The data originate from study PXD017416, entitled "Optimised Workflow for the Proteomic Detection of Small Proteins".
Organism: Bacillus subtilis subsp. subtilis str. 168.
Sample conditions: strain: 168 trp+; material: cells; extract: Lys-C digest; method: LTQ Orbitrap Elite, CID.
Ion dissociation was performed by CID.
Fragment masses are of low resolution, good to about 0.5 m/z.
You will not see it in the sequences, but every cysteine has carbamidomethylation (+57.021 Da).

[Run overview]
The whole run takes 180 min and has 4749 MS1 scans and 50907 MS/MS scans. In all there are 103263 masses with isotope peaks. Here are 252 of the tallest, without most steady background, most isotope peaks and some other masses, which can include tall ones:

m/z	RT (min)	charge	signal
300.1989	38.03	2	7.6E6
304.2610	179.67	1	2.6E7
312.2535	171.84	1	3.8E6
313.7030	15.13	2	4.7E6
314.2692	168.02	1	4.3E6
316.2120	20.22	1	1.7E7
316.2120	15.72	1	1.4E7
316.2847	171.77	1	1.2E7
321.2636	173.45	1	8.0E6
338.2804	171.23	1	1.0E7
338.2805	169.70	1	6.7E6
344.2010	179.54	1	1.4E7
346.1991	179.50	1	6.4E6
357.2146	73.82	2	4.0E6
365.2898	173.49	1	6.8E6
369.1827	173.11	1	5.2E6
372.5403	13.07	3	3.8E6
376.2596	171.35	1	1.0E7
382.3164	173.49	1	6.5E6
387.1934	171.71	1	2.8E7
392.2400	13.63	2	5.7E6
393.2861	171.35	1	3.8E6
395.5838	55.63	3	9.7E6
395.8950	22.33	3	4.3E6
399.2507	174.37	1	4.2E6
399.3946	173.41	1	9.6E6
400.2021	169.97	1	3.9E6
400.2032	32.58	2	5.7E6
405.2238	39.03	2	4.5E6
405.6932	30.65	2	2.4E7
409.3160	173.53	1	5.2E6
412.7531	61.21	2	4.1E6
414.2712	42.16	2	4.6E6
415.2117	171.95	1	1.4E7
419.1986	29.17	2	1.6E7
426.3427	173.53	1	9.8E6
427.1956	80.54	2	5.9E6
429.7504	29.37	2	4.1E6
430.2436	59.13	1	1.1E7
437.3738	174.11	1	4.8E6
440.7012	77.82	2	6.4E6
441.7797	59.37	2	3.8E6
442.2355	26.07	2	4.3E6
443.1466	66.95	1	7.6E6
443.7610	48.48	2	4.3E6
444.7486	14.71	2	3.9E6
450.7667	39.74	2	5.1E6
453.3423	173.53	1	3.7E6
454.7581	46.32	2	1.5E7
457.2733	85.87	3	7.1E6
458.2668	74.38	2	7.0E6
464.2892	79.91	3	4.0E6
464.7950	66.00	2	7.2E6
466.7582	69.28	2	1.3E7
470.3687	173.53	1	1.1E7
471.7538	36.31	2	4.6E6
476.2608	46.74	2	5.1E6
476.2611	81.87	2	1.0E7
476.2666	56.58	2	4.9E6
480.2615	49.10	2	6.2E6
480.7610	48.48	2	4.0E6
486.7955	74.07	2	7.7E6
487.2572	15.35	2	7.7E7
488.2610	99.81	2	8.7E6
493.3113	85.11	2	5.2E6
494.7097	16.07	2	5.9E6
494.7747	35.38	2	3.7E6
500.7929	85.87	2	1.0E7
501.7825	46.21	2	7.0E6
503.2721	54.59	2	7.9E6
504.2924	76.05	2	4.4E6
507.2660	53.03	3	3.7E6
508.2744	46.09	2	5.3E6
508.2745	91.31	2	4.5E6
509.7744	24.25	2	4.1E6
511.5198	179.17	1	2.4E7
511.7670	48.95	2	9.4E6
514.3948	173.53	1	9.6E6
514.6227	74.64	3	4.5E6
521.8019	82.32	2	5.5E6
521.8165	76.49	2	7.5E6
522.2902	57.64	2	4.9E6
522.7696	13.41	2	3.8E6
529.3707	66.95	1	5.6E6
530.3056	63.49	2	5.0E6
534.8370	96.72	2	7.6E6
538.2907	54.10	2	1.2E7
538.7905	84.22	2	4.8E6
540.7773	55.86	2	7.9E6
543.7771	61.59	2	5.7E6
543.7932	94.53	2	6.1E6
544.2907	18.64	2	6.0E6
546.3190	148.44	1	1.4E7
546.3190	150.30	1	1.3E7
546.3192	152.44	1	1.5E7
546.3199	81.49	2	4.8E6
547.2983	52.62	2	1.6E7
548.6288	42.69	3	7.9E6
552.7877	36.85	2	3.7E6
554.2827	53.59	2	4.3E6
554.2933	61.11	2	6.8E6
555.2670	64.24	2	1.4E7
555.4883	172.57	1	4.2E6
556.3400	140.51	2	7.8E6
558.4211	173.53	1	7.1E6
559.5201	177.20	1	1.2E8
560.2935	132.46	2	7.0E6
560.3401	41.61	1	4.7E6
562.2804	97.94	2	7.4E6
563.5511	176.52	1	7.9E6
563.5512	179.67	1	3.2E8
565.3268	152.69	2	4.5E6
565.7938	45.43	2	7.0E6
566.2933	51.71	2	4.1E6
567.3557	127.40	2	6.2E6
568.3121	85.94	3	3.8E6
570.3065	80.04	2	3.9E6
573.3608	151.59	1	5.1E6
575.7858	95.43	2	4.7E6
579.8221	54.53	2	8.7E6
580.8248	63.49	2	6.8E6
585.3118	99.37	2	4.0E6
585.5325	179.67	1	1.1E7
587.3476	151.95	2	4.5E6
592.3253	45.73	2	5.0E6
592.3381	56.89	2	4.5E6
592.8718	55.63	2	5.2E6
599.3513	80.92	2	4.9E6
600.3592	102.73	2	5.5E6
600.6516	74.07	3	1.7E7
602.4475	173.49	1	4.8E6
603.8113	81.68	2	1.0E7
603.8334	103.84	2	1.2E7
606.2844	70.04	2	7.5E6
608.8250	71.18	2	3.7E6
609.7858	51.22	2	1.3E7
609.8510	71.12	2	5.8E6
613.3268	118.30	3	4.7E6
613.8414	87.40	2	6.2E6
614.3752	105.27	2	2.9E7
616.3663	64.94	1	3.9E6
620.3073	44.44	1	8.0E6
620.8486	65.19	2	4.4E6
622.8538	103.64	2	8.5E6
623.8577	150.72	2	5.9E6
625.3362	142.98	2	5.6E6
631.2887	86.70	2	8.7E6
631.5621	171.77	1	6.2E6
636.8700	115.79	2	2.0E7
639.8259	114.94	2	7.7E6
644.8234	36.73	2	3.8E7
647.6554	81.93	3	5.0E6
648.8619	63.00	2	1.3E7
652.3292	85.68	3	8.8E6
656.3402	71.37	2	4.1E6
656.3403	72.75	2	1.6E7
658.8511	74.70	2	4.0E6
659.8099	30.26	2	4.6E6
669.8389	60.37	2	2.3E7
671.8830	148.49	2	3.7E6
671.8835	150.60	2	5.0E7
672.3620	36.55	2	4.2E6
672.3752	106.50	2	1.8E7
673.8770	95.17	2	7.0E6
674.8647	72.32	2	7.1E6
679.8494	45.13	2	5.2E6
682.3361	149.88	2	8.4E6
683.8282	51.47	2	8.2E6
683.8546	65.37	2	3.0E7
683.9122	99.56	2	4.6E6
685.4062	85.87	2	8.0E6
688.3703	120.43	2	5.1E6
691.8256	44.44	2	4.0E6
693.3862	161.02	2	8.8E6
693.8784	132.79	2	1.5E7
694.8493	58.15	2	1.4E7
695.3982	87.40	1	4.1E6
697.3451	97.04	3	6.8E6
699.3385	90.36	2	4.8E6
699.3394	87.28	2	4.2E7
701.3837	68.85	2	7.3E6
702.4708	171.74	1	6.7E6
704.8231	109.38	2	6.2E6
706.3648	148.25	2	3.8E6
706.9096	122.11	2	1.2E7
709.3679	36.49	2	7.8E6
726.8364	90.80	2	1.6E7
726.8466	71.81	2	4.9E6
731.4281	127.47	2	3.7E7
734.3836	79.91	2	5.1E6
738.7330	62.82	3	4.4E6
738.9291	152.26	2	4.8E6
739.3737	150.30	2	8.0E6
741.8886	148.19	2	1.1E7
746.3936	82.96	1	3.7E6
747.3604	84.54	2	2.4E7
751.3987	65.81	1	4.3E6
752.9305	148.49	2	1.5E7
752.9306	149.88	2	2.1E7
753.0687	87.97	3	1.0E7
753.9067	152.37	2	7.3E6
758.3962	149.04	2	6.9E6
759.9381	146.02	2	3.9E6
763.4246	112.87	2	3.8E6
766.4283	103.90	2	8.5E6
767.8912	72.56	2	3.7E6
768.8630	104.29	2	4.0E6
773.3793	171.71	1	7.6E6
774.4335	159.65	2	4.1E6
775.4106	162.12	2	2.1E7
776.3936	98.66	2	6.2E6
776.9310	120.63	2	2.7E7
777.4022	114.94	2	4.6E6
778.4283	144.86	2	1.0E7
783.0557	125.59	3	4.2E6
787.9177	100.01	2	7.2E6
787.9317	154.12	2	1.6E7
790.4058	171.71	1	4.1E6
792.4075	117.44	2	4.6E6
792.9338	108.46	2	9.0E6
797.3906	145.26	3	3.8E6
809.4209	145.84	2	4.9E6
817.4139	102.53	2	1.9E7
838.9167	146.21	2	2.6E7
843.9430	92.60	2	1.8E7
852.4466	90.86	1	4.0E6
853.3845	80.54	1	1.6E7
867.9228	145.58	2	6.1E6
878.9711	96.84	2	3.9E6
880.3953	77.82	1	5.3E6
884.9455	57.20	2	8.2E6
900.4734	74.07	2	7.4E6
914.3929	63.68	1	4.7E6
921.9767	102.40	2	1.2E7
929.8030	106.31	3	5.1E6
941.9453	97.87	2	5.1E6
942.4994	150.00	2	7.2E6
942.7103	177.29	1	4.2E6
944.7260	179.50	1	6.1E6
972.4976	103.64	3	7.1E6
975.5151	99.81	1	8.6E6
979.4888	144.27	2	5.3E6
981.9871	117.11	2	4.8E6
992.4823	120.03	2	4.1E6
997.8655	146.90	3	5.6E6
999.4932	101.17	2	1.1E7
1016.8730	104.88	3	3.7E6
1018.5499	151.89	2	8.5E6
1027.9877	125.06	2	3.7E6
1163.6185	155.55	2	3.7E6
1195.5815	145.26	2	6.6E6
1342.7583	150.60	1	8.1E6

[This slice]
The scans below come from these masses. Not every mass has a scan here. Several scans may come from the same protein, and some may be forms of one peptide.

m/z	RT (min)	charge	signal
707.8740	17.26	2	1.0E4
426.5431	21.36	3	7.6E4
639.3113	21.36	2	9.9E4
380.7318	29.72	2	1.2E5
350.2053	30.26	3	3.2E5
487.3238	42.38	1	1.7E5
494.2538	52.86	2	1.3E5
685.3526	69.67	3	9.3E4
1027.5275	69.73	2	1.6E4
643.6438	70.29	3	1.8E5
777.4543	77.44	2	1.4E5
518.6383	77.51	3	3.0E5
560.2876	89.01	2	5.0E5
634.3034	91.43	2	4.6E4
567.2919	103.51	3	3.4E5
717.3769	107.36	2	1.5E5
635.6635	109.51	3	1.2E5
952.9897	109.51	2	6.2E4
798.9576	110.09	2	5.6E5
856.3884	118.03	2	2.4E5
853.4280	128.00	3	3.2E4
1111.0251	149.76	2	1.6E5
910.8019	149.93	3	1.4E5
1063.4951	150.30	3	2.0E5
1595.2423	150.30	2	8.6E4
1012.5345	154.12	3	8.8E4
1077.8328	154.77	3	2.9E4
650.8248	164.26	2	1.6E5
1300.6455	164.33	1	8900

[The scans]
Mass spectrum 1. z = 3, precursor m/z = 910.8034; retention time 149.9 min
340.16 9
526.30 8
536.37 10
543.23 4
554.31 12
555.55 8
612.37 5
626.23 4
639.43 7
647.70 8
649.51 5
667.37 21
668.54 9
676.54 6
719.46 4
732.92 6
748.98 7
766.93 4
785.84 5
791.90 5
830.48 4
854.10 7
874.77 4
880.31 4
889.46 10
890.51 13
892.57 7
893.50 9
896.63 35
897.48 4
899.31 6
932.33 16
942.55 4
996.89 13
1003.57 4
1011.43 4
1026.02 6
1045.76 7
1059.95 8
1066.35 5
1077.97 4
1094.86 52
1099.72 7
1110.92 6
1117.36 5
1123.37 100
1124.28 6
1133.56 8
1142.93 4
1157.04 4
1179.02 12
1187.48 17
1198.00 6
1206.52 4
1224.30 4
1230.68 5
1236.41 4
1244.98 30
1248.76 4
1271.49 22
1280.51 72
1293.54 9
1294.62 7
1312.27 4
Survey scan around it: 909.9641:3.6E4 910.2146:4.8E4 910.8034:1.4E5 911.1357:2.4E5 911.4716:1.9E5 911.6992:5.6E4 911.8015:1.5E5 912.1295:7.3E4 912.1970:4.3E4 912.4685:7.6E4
Labelled peaks: b3-H2O at 340.16, b5 at 543.23, y10^2 at 676.54, y11^2 at 732.92, y15^2 at 932.33, y16^2 at 996.89, y18^2 at 1094.86, y19^2 at 1123.37, y20^2 at 1187.48, y21^2 at 1244.98, y22-H2O^2 or y22-NH3^2 at 1271.49, y22^2 at 1280.51
Candidate: [+43.0058]-QADQGPVEGEVILTPIQRWFFEK [0.70] or other [0.30]
From: Surfactin synthase subunit 2 (srfAB, Q04747) (or a close relative), if the peptide is right

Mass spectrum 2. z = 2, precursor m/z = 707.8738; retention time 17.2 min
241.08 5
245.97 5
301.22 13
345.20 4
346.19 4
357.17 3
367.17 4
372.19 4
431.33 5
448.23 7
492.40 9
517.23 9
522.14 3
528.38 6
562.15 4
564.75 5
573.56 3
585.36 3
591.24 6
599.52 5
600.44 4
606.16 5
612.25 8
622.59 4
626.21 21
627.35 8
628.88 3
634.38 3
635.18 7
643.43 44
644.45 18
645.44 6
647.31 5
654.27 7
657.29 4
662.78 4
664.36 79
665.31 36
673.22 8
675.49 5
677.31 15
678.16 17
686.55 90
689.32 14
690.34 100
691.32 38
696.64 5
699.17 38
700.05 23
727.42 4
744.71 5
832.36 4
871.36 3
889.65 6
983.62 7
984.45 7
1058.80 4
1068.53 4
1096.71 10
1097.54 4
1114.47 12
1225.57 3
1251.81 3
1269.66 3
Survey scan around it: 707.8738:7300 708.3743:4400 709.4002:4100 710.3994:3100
Labelled peaks: b2 at 301.22, b9^2 at 492.40, precursor-H2O^2 at 699.17, y9 at 889.65, b9 at 983.62, b10 at 1096.71, y11 at 1114.47, b12-NH3 at 1251.81
Candidate: [+43.0058]-TRPQGSGQQLTAK [0.55] or other [0.45]
From: Coproporphyrinogen III oxidase (cgoX, P32397), if the peptide is right

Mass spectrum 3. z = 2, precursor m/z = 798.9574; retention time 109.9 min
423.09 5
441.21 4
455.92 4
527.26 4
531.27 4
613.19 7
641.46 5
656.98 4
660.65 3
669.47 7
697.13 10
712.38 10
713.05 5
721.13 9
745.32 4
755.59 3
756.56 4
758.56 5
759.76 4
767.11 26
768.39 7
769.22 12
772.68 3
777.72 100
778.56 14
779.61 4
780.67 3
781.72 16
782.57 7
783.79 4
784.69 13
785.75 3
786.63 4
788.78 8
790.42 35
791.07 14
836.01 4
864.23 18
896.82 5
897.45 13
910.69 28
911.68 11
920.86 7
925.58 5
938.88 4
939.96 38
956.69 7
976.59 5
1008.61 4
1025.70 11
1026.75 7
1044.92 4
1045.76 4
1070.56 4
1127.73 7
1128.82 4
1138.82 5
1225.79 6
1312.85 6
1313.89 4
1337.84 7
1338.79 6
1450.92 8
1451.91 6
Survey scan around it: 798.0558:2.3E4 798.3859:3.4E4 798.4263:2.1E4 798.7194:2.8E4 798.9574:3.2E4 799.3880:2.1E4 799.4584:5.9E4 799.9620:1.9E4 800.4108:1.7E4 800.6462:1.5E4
Labelled peaks: y8^2 at 455.92, y6 at 641.46, y12^2 at 656.98, b6-H2O at 669.47, y13^2 at 721.13, precursor-H2O^2 at 790.42, y8 at 910.69, y8 13C at 911.68, b8 at 956.69, y9-NH3 at 1008.61, y9 at 1025.70, y9 13C at 1026.75, b9 at 1070.56, b10 at 1127.73, b10 13C at 1128.82, y10 at 1138.82, y11 at 1225.79, y12 at 1312.85, y12 13C at 1313.89, b12 at 1337.84, b12 13C at 1338.79, b13 at 1450.92, b13 13C at 1451.91
Candidate: [+43.0058]-LQSSLDLRNGPLLK [0.90]
From: Surfactin synthase subunit 2 (srfAB, Q04747)

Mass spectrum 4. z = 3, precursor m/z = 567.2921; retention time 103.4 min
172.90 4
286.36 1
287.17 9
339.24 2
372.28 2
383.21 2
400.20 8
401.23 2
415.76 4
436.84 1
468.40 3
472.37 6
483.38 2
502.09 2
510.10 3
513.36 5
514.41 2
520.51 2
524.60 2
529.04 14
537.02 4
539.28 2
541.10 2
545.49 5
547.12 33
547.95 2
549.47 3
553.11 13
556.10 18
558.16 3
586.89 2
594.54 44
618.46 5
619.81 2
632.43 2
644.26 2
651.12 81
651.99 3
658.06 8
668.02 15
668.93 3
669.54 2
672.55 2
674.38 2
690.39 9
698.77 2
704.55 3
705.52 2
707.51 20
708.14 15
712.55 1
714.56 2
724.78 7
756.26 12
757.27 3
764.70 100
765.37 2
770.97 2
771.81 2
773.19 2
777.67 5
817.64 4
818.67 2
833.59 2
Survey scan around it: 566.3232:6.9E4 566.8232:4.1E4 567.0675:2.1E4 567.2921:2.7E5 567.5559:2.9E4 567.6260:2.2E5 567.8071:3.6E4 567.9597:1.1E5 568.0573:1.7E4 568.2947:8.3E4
Labelled peaks: b2 at 287.17, b3 at 400.20, b3 13C at 401.23, y6^2 at 415.76, b4 at 513.36, b4 13C at 514.41, y8^2 at 529.04, y9^2 at 594.54, b5 at 644.26, y10^2 at 651.12, y11^2 at 707.51, y12^2 at 764.70, b12^2 at 777.67
Candidate: [+43.0058]-ENLLMLIRHCTEK [0.90]
From: Surfactin synthase subunit 2 (srfAB, Q04747)

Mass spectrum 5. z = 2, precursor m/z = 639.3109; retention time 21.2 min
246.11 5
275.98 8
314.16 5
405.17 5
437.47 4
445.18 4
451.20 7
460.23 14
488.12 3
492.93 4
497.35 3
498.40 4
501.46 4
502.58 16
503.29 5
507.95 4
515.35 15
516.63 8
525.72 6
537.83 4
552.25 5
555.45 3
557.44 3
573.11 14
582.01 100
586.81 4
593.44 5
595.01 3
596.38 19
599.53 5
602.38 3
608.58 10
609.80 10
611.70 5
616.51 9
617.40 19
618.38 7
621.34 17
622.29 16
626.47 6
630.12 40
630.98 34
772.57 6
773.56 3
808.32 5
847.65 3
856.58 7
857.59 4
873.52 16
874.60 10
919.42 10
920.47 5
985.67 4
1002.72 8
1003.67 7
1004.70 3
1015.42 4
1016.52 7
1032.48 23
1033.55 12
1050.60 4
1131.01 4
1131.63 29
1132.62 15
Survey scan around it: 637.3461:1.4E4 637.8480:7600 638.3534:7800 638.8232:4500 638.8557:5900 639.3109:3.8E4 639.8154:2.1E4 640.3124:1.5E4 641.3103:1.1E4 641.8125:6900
Labelled peaks: y2 at 246.11, b2 at 275.98, b3 at 405.17, b7^2 at 460.23, b4-H2O at 488.12, y4-H2O at 497.35, y4-NH3 at 498.40, y4 at 515.35, y9^2 at 582.01, y5-NH3 at 626.47, precursor-H2O^2 at 630.12, y6 at 772.57, y6 13C at 773.56, y7-NH3 at 856.58, y7-NH3 13C at 857.59, y7 at 873.52, y7 13C at 874.60, b7 at 919.42, b7 13C at 920.47, y8 at 1002.72, b8-NH3 at 1015.42, b8 at 1032.48, b8 13C at 1033.55, b9 at 1131.63, b9 13C at 1132.62
Candidate: DCETEQRIVK [0.99]
From: Surfactin synthase subunit 2 (srfAB, Q04747)

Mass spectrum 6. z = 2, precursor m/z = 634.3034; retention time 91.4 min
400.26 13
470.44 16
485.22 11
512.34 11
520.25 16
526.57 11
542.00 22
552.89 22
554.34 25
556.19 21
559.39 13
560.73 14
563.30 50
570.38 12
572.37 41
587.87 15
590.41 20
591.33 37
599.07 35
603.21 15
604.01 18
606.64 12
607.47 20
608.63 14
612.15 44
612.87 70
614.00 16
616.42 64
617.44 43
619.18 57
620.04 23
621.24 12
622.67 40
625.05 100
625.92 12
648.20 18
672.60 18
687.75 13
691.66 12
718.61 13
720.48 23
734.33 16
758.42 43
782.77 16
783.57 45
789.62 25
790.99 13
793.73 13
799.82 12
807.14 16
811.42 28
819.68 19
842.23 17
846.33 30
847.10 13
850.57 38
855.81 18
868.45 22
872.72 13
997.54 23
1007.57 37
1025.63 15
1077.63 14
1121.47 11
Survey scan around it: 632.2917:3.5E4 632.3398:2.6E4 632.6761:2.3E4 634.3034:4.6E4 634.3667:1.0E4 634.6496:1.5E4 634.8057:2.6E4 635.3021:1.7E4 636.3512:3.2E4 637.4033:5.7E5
Labelled peaks: b3 at 400.26, y4 at 520.25, y9^2 at 563.30, b5-NH3 at 603.21, precursor-H2O^2 at 625.05, y5 at 648.20, y6 at 811.42, y7 at 868.45, y8 at 997.54, b9 at 1121.47
Candidate: [+43.0058]-VQEGYQELMK [0.90]
From: Thymidylate kinase (tmk, P37537)

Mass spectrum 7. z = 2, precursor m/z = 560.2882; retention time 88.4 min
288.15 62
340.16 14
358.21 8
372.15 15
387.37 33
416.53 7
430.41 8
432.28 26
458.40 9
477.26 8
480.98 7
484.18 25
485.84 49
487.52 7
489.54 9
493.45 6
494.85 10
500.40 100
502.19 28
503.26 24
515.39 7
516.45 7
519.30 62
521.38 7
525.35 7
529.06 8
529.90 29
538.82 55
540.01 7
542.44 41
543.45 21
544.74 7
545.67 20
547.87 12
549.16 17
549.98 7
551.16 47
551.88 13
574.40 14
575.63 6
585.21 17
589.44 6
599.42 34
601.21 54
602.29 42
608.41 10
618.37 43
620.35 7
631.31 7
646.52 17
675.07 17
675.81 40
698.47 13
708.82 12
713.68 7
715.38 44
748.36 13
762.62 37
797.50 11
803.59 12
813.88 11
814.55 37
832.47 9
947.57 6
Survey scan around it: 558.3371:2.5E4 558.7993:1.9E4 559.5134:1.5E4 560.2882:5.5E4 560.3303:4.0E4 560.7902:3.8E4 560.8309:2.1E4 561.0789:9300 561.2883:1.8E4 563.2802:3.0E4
Labelled peaks: y3 at 372.15, b4-H2O at 484.18, b4 at 502.19, y4 at 519.30, precursor-H2O^2 at 551.16, b5 at 601.21, y5 at 618.37, b6 at 748.36, y8 at 947.57
Candidate: [+43.0058]-EESLVFPQK [0.40] or other [0.60]
From: Surfactin synthase subunit 2 (srfAB, Q04747), if the peptide is right

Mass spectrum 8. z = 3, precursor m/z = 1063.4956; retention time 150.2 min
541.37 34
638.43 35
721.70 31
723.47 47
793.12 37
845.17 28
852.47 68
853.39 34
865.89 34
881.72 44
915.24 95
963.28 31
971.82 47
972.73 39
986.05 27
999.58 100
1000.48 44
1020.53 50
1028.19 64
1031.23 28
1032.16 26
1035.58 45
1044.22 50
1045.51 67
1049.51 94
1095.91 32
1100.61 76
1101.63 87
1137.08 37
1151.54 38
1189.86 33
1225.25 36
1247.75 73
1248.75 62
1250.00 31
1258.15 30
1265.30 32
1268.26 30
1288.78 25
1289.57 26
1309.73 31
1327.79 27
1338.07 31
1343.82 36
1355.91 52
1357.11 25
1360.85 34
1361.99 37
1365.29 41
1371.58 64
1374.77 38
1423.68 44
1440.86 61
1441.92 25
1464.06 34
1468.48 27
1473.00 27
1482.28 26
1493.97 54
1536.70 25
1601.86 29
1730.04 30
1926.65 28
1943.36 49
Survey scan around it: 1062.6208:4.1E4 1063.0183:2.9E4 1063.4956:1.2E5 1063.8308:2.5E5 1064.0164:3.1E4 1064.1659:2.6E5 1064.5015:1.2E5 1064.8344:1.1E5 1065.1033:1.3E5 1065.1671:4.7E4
Labelled peaks: b5 at 541.37, b6-H2O at 638.43, y6 at 723.47, y7 at 852.47, y7 13C at 853.39, b16^2 at 915.24, b17^2 at 971.82, y8 at 999.58, y8 13C at 1000.48, b19^2 at 1095.91, y9 at 1100.61, y10 at 1247.75, y10 13C at 1248.75, b12-H2O at 1309.73, b12 at 1327.79, y11 at 1360.85, b13 at 1440.86, b13 13C at 1441.92, y25-NH3^2 at 1473.00, b15 at 1730.04
Candidate: NITIVDDQGNEQLCEVLFTFENEEFGK [0.90]
From: UPF0473 protein YrzB (yrzB, O34828)

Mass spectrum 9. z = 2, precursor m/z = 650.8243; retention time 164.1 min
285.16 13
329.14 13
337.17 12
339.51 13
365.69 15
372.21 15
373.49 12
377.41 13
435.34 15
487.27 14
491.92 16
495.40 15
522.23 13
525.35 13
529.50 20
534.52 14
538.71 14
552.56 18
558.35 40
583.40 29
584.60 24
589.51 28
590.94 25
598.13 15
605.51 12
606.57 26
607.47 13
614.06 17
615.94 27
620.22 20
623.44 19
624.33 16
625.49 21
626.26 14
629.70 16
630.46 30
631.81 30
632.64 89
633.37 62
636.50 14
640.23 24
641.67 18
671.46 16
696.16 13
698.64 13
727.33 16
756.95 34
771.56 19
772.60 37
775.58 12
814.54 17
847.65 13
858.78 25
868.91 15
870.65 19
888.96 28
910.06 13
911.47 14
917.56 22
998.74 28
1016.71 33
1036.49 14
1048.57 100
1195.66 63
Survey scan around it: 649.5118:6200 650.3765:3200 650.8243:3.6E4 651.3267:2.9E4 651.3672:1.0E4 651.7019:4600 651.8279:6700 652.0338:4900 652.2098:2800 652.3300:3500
Labelled peaks: b3 at 285.16, b4 at 372.21, b5 at 487.27, y4 at 529.50, b6 at 558.35, y5 at 630.46, b7 at 671.46, b8 at 772.60, y7 at 814.54, b9-H2O at 917.56, y9 at 1016.71, b10 at 1048.57, b11 at 1195.66
Candidate: [+43.0058]-AAVSDALTYLFS [0.90]
From: Coproporphyrinogen III oxidase (cgoX, P32397)

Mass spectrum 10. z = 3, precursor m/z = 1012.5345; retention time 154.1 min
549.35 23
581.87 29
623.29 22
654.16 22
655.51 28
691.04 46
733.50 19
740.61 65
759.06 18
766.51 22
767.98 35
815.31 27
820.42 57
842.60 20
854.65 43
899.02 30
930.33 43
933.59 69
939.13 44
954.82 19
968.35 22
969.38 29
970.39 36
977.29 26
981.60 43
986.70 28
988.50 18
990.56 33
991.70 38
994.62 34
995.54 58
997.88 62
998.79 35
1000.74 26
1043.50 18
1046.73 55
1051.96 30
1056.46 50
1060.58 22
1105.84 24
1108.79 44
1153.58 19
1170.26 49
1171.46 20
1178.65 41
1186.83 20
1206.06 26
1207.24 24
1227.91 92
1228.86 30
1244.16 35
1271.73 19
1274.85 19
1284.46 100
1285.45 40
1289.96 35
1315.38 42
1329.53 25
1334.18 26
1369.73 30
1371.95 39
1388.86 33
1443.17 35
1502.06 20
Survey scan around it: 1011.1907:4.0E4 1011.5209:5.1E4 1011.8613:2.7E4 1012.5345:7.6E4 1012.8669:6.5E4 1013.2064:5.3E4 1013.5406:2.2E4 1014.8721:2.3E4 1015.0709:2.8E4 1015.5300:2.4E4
Labelled peaks: y5 at 549.35, b5 at 623.29, y7 at 733.50, b13-H2O^2 at 759.06, b13^2 at 767.98, y8 at 820.42, y9 at 933.59, b16^2 at 939.13, b8-H2O at 969.38, b17-H2O^2 at 986.70, b17^2 at 995.54, y10 at 1046.73, b18^2 at 1051.96, b19^2 at 1108.79, b22^2 at 1244.16, y12 at 1274.85, y24^2 at 1315.38, b24^2 at 1329.53, y25^2 at 1371.95, y13 at 1388.86, y14 at 1502.06
Candidate: [+43.0058]-HLLTDVHQPYGTEINDILLSALGLTMK [0.55] or other [0.45]
From: Surfactin synthase subunit 2 (srfAB, Q04747), if the peptide is right

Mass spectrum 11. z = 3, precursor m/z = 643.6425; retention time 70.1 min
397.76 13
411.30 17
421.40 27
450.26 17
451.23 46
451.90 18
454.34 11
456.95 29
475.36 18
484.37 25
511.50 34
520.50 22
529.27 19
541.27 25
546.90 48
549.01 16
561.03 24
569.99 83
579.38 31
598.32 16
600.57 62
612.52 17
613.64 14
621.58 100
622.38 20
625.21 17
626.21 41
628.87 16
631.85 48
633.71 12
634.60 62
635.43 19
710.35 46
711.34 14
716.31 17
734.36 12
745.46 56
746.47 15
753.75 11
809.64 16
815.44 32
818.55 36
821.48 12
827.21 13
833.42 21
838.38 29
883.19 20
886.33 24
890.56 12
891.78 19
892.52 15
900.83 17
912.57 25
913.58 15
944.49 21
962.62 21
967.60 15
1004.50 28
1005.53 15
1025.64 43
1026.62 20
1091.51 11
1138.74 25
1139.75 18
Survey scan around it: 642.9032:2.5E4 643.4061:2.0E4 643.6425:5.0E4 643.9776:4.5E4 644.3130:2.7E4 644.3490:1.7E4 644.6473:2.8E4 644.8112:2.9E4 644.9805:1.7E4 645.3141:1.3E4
Labelled peaks: y3 at 450.26, y7^2 at 484.37, y8^2 at 549.01, y4 at 579.38, y9^2 at 598.32, y5 at 710.35, y5 13C at 711.34, b6-H2O at 716.31, b6 at 734.36, b13^2 at 818.55, y13^2 at 827.21, b7 at 833.42, y6 at 838.38, b8 at 962.62, y7 at 967.60, b9 at 1091.51
Candidate: EFERATVEEQMERFK [0.99]
From: Surfactin synthase subunit 2 (srfAB, Q04747)

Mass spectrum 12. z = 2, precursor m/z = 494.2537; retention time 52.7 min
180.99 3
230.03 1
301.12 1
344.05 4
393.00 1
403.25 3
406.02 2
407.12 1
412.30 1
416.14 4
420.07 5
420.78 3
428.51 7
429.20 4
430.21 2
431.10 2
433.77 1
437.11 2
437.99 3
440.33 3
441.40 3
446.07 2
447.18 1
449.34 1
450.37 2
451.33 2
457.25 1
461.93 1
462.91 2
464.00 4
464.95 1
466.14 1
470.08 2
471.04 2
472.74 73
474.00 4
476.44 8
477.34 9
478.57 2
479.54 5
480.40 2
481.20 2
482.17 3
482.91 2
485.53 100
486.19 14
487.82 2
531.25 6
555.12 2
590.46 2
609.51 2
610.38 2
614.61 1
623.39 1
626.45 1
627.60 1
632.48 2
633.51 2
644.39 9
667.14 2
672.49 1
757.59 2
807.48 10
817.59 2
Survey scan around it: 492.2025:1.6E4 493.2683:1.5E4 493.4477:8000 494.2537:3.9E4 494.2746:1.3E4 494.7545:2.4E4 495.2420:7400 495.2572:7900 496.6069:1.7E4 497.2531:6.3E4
Labelled peaks: b1 at 180.99, b2 at 344.05, y3 at 416.14, a3 at 429.20, precursor-H2O^2 at 485.53, precursor-NH3^2 at 486.19, y4 at 531.25, y5 at 644.39, y6 at 807.48
Candidate: [+43.0058]-HYLDRQL [0.85] or other [0.15]
From: DNA integrity scanning protein DisA (disA, P37573)

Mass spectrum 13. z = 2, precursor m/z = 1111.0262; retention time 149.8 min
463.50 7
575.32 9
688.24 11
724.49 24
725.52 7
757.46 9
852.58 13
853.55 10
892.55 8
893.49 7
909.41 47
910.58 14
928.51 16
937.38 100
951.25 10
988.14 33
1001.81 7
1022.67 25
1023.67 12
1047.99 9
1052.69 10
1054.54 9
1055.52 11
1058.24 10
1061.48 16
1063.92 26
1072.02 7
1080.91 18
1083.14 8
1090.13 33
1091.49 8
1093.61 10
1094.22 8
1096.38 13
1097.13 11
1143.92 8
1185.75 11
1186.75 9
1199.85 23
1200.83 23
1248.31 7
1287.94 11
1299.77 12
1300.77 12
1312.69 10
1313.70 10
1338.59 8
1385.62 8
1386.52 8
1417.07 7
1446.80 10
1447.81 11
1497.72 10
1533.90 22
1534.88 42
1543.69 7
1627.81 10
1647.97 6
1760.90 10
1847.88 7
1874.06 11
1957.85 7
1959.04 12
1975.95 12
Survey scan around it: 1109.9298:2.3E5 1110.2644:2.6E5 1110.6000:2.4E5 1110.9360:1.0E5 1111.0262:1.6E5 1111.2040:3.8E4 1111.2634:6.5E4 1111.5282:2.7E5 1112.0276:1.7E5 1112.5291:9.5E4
Labelled peaks: b5 at 575.32, y6 at 724.49, y6 13C at 725.52, b7-H2O at 757.46, y7 at 852.58, y8-NH3 at 892.55, y8 at 909.41, y8 13C at 910.58, y16^2 at 937.38, y9 at 1022.67, y9 13C at 1023.67, y18^2 at 1061.48, y10 at 1185.75, y10 13C at 1186.75, y11 at 1299.77, y11 13C at 1300.77, b11 at 1312.69, b11 13C at 1313.70, y12 at 1446.80, y12 13C at 1447.81, b13 at 1497.72, y13 at 1533.90, b14-NH3 at 1627.81, b17-NH3 at 1959.04, b17 at 1975.95
Candidate: [+43.0058]-GFTPEISFNYLGQFDSEVK [0.85] or other [0.15]
From: Surfactin synthase subunit 2 (srfAB, Q04747)

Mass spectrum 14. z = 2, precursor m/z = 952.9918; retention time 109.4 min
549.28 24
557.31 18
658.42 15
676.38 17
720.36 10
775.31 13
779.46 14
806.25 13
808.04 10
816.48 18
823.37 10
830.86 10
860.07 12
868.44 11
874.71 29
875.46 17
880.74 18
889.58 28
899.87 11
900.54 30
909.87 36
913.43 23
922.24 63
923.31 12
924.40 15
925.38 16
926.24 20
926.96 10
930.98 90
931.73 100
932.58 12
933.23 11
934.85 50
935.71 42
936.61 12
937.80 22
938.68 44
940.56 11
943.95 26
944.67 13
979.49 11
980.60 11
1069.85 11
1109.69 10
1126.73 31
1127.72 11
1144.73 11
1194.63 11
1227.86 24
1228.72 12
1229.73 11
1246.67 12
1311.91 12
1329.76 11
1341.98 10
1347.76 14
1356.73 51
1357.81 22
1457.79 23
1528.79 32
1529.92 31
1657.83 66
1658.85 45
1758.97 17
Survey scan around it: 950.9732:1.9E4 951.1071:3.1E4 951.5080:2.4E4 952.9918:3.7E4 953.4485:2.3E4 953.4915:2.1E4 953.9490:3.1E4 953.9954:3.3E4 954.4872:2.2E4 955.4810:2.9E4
Labelled peaks: y5 at 549.28, y7 at 779.46, b8 at 816.48, y16^2 at 924.40, precursor-H2O^2 at 943.95, b9 at 979.49, b10 at 1126.73, b10 13C at 1127.72, b12 at 1356.73, b12 13C at 1357.81, b13 at 1457.79, y13 at 1528.79, y13 13C at 1529.92, b15 at 1657.83, b15 13C at 1658.85, b16 at 1758.97
Candidate: GVGYGILRYFTETAETK [0.99]
From: Surfactin synthase subunit 2 (srfAB, Q04747)

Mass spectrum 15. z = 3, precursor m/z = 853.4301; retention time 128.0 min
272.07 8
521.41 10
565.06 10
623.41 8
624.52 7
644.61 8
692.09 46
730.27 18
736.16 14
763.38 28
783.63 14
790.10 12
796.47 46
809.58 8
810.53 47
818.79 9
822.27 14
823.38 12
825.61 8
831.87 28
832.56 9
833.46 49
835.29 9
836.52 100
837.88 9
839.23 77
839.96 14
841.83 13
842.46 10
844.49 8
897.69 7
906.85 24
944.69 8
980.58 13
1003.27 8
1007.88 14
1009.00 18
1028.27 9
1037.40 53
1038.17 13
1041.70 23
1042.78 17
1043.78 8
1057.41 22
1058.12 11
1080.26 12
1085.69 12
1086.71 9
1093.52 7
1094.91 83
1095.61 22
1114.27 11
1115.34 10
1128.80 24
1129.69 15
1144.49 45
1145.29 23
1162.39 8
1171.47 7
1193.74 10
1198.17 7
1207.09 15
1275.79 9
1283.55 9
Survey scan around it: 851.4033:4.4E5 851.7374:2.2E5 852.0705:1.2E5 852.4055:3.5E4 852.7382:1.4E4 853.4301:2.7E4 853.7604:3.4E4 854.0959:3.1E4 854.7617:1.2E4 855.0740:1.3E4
Labelled peaks: b2 at 272.07, y9^2 or y14^3 at 521.41, y10^2 at 565.06, y5 at 623.41, y19^3 at 692.09, y21^3 at 763.38, y22^3 at 796.47, y16-H2O^2 at 897.69, y16^2 at 906.85, y8 at 944.69, y18^2 at 1009.00, y19^2 at 1037.40, y9 at 1041.70, y9 13C at 1042.78, b10-H2O at 1093.52, y20^2 at 1094.91, y10 at 1128.80, y10 13C at 1129.69, y21^2 at 1144.49, b21-H2O^2 at 1162.39, b21^2 at 1171.47, y22^2 at 1193.74, y11 at 1275.79, b12 at 1283.55
Candidate: [+43.0058]-EVVDGGFHINTAFSPAHLYELAK [0.75] or other [0.25]
From: DNA integrity scanning protein DisA (disA, P37573), if the peptide is right

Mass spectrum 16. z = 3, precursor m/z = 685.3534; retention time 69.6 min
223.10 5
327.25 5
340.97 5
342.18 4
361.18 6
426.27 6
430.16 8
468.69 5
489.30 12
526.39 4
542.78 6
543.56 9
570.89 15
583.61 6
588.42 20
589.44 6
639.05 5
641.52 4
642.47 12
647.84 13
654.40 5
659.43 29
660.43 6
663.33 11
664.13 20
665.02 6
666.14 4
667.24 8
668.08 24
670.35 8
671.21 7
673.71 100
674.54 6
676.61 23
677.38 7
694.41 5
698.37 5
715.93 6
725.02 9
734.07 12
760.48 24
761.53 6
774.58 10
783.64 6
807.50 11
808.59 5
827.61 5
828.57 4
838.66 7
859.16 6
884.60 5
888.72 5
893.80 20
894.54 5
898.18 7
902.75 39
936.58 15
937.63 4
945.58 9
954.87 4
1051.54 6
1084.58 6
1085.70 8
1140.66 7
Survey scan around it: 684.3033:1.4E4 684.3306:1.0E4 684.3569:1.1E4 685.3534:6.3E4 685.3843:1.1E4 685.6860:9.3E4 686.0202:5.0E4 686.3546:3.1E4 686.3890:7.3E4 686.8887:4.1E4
Labelled peaks: a2 at 223.10, y3 at 361.18, y4 at 489.30, b9^2 at 526.39, y5 at 588.42, y5 13C at 589.44, y6-H2O at 641.52, y6-NH3 at 642.47, b11^2 at 647.84, y6 at 659.43, y6 13C at 660.43, b6 at 694.41, b12^2 at 698.37, b13-H2O^2 at 725.02, b13^2 at 734.07, y7 at 760.48, y7 13C at 761.53, b14-H2O^2 at 774.58, b14^2 at 783.64, b7 at 807.50, b7 13C at 808.59, y15^2 at 859.16, b16^2 at 898.18, y16^2 at 902.75, b8 at 936.58, b8 13C at 937.63, b17-H2O^2 at 945.58, b9 at 1051.54
Candidate: SYSSRILEDDQTAVQTLK [0.99]
From: Protease HtpX homolog (htpX, O31657)

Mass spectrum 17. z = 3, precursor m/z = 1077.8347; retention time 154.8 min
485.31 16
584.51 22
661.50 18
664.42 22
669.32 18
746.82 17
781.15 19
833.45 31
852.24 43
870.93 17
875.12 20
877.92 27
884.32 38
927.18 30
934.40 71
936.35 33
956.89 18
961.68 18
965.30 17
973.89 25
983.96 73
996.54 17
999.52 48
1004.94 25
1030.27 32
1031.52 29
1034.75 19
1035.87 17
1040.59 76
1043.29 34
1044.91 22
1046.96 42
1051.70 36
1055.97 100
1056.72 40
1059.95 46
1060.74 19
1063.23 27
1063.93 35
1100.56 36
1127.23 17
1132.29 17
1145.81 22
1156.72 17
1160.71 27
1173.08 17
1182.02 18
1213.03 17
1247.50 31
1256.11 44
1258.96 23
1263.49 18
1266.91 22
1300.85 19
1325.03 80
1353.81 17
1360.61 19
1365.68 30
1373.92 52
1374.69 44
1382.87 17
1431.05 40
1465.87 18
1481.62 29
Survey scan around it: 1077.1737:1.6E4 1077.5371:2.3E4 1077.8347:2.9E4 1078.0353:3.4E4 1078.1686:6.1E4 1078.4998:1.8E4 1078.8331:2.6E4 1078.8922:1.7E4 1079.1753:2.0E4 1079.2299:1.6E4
Relative to scan 8, the neutral mass is about 43.02 Da heavier. The peaks in common include scan 8's y7, y9, y10 and y11. Moved by the same mass, divided by the ion's charge: that scan's b5 to 584.51, b16^2 to 936.35.
Labelled peaks: b4 at 485.31, b5 at 584.51, y7 at 852.24, y14^2 at 875.12, b15-H2O^2 at 877.92, b16^2 at 936.35, b17-H2O^2 at 983.96, y8 or b9 at 999.52, y17^2 at 1059.95, y9 at 1100.56, y19^2 at 1145.81, y10 at 1247.50, y22^2 at 1325.03, y11 at 1360.61, y23^2 at 1373.92, y24^2 at 1431.05, y25^2 at 1481.62
Candidate: [+43.0058]-NITIVDDQGNEQLCEVLFTFENEEFGK [0.80] or other [0.20]
From: UPF0473 protein YrzB (yrzB, O34828), if the peptide is right

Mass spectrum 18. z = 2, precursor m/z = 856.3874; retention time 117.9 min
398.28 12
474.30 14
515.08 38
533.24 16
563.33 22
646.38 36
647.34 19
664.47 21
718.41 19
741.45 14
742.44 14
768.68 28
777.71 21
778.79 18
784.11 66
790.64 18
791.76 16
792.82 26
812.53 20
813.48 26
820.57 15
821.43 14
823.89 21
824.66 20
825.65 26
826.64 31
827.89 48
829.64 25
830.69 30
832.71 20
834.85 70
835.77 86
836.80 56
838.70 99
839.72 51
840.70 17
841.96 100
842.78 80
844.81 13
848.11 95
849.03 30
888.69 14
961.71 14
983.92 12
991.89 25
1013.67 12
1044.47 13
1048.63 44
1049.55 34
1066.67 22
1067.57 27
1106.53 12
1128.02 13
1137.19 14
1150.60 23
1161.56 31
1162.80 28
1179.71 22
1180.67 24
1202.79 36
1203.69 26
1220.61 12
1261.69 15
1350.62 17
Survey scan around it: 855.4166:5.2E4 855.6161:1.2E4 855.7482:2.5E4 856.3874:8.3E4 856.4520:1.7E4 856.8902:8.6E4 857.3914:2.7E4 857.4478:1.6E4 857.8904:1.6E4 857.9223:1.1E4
Labelled peaks: y4-H2O at 474.30, b5-H2O at 515.08, b5 at 533.24, y5 at 563.33, b6 at 646.38, b6 13C at 647.34, y6 at 664.47, b9 at 1048.63, b9 13C at 1049.55, y9 at 1066.67, y10 at 1179.71, b11 at 1220.61, y11-NH3 at 1261.69
Candidate: [+43.0058]-DTSSVLCELTAEDTK [0.40] or other [0.60]
From: Surfactin synthase subunit 2 (srfAB, Q04747), if the peptide is right

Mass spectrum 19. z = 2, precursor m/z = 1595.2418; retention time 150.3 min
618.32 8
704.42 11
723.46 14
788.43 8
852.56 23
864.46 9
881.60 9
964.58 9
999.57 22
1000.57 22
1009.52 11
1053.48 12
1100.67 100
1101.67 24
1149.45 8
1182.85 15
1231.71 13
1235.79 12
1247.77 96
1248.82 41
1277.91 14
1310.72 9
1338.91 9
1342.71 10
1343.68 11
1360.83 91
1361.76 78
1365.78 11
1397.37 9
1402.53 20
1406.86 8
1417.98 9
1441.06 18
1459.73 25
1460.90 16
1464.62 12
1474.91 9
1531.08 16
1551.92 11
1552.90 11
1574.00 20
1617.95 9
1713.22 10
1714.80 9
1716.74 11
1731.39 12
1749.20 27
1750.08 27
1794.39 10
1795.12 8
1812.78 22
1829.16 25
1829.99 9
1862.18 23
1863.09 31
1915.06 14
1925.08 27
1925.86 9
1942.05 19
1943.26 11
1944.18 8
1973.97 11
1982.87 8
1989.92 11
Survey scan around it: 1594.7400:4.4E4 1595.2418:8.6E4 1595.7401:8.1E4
Labelled peaks: y6 at 723.46, y7 at 852.56, b8-H2O at 881.60, y8 at 999.57, y9 at 1100.67, y9 13C at 1101.67, y10 at 1247.77, y10 13C at 1248.82, b12-NH3 at 1310.72, y11 at 1360.83, y11 13C at 1361.76, y15 at 1862.18, y15 13C at 1863.09, b17-NH3 at 1925.08, b17 at 1942.05
Candidate: NITIVDDQGNEQLCEVLFTFENEEFGK as its M+1 isotope [0.85] or other [0.15]
From: UPF0473 protein YrzB (yrzB, O34828)

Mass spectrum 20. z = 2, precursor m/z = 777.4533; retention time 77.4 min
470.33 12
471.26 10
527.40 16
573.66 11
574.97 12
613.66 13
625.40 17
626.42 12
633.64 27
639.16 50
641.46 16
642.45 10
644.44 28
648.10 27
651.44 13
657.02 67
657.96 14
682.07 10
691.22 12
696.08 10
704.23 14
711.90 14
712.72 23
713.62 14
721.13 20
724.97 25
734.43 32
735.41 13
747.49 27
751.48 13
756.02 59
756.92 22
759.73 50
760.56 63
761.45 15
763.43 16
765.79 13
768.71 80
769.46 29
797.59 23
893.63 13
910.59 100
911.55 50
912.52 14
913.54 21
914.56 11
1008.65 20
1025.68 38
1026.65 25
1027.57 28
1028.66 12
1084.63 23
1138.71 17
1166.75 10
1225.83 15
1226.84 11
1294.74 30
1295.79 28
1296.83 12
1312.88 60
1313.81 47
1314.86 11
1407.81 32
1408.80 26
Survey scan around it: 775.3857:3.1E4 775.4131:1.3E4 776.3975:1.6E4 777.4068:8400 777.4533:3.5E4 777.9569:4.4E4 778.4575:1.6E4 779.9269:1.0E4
Compared with scan 3, the neutral mass is about 43.01 Da lighter. The peaks in common include that scan's y6, y8, y9, y10, y11, y12, y12^2 and y13^2. Moved by the same mass: scan 3's b8 to 913.54, b9 to 1027.57, b10 to 1084.63, b12 to 1294.74, b13 to 1407.81.
Labelled peaks: y4 at 470.33, y5 at 527.40, y11^2 at 613.66, y6 at 641.46, b6 at 644.44, b12^2 or y12-H2O^2 at 648.10, y12^2 at 657.02, y13^2 at 721.13, precursor-H2O^2 at 768.71, y7 at 797.59, y8-NH3 at 893.63, y8 at 910.59, y8 13C at 911.55, b8 at 913.54, b8 13C at 914.56, y9-NH3 at 1008.65, y9 at 1025.68, y9 13C at 1026.65, b9 at 1027.57, b9 13C at 1028.66, b10 at 1084.63, y10 at 1138.71, y11 at 1225.83, y11 13C at 1226.84, b12 at 1294.74, y12 at 1312.88, y12 13C at 1313.81, b13 at 1407.81, b13 13C at 1408.80
Candidate: LQSSLDLRNGPLLK [0.99]
From: Surfactin synthase subunit 2 (srfAB, Q04747)

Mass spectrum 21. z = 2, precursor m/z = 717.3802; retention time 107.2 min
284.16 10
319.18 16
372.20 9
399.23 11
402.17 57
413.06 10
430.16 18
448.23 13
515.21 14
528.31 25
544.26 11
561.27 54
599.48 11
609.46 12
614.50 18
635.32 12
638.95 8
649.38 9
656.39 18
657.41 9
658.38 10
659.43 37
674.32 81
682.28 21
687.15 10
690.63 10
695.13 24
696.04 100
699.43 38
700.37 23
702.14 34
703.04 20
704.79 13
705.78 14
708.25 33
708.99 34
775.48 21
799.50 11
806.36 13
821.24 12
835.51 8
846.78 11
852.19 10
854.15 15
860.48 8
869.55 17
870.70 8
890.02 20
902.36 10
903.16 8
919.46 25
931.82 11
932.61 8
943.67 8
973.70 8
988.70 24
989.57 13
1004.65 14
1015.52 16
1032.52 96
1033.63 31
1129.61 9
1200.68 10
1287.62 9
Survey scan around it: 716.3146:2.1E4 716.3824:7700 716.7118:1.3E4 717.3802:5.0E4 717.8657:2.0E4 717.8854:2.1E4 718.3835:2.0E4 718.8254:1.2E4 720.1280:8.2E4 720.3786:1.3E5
Labelled peaks: no assignments
Candidate: no peptide assigned

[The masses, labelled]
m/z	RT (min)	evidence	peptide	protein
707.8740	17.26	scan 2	[+43.0058]-TRPQGSGQQLTAK (uncertain)	cgoX, if the peptide is right
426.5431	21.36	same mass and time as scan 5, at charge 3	DCETEQRIVK	srfAB
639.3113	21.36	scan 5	DCETEQRIVK	srfAB
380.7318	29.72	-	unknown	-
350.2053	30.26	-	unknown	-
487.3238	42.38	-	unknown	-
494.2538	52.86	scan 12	[+43.0058]-HYLDRQL	disA
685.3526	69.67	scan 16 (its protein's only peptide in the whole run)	SYSSRILEDDQTAVQTLK	htpX (rests on one peptide)
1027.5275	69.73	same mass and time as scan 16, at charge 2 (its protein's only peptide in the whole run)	SYSSRILEDDQTAVQTLK	htpX (rests on one peptide)
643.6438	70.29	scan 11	EFERATVEEQMERFK	srfAB
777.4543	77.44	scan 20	LQSSLDLRNGPLLK	srfAB
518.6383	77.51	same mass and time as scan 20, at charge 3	LQSSLDLRNGPLLK	srfAB
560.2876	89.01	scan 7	[+43.0058]-EESLVFPQK (only a guess)	srfAB, if the peptide is right
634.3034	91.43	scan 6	[+43.0058]-VQEGYQELMK	tmk
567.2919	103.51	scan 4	[+43.0058]-ENLLMLIRHCTEK	srfAB
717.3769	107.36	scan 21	unknown	-
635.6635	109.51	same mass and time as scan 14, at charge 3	GVGYGILRYFTETAETK	srfAB
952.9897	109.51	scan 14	GVGYGILRYFTETAETK	srfAB
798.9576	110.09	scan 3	[+43.0058]-LQSSLDLRNGPLLK	srfAB
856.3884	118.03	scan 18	[+43.0058]-DTSSVLCELTAEDTK (only a guess)	srfAB, if the peptide is right
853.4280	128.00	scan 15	[+43.0058]-EVVDGGFHINTAFSPAHLYELAK (uncertain)	disA, if the peptide is right
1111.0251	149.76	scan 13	[+43.0058]-GFTPEISFNYLGQFDSEVK	srfAB
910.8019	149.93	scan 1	[+43.0058]-QADQGPVEGEVILTPIQRWFFEK (uncertain)	srfAB (or a close relative), if the peptide is right
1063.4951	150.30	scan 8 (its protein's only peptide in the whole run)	NITIVDDQGNEQLCEVLFTFENEEFGK	yrzB (rests on one peptide)
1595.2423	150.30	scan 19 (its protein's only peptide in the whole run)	NITIVDDQGNEQLCEVLFTFENEEFGK as its M+1 isotope	yrzB (rests on one peptide)
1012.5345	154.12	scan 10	[+43.0058]-HLLTDVHQPYGTEINDILLSALGLTMK (uncertain)	srfAB, if the peptide is right
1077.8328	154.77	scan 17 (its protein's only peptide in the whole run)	[+43.0058]-NITIVDDQGNEQLCEVLFTFENEEFGK (uncertain)	yrzB, if the peptide is right (rests on one peptide)
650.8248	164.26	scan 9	[+43.0058]-AAVSDALTYLFS	cgoX
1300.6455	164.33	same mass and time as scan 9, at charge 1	[+43.0058]-AAVSDALTYLFS	cgoX

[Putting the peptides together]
- Scans 3, 4, 5, 11, 13, 14 and 20: 6 peptides of Surfactin synthase subunit 2 (srfAB, Q04747). These scans cover residues 3221-3234, 3326-3335, 3443-3478 and 3524-3551 of its 3583 residues. Scans 1, 7, 10 and 18 may belong here too.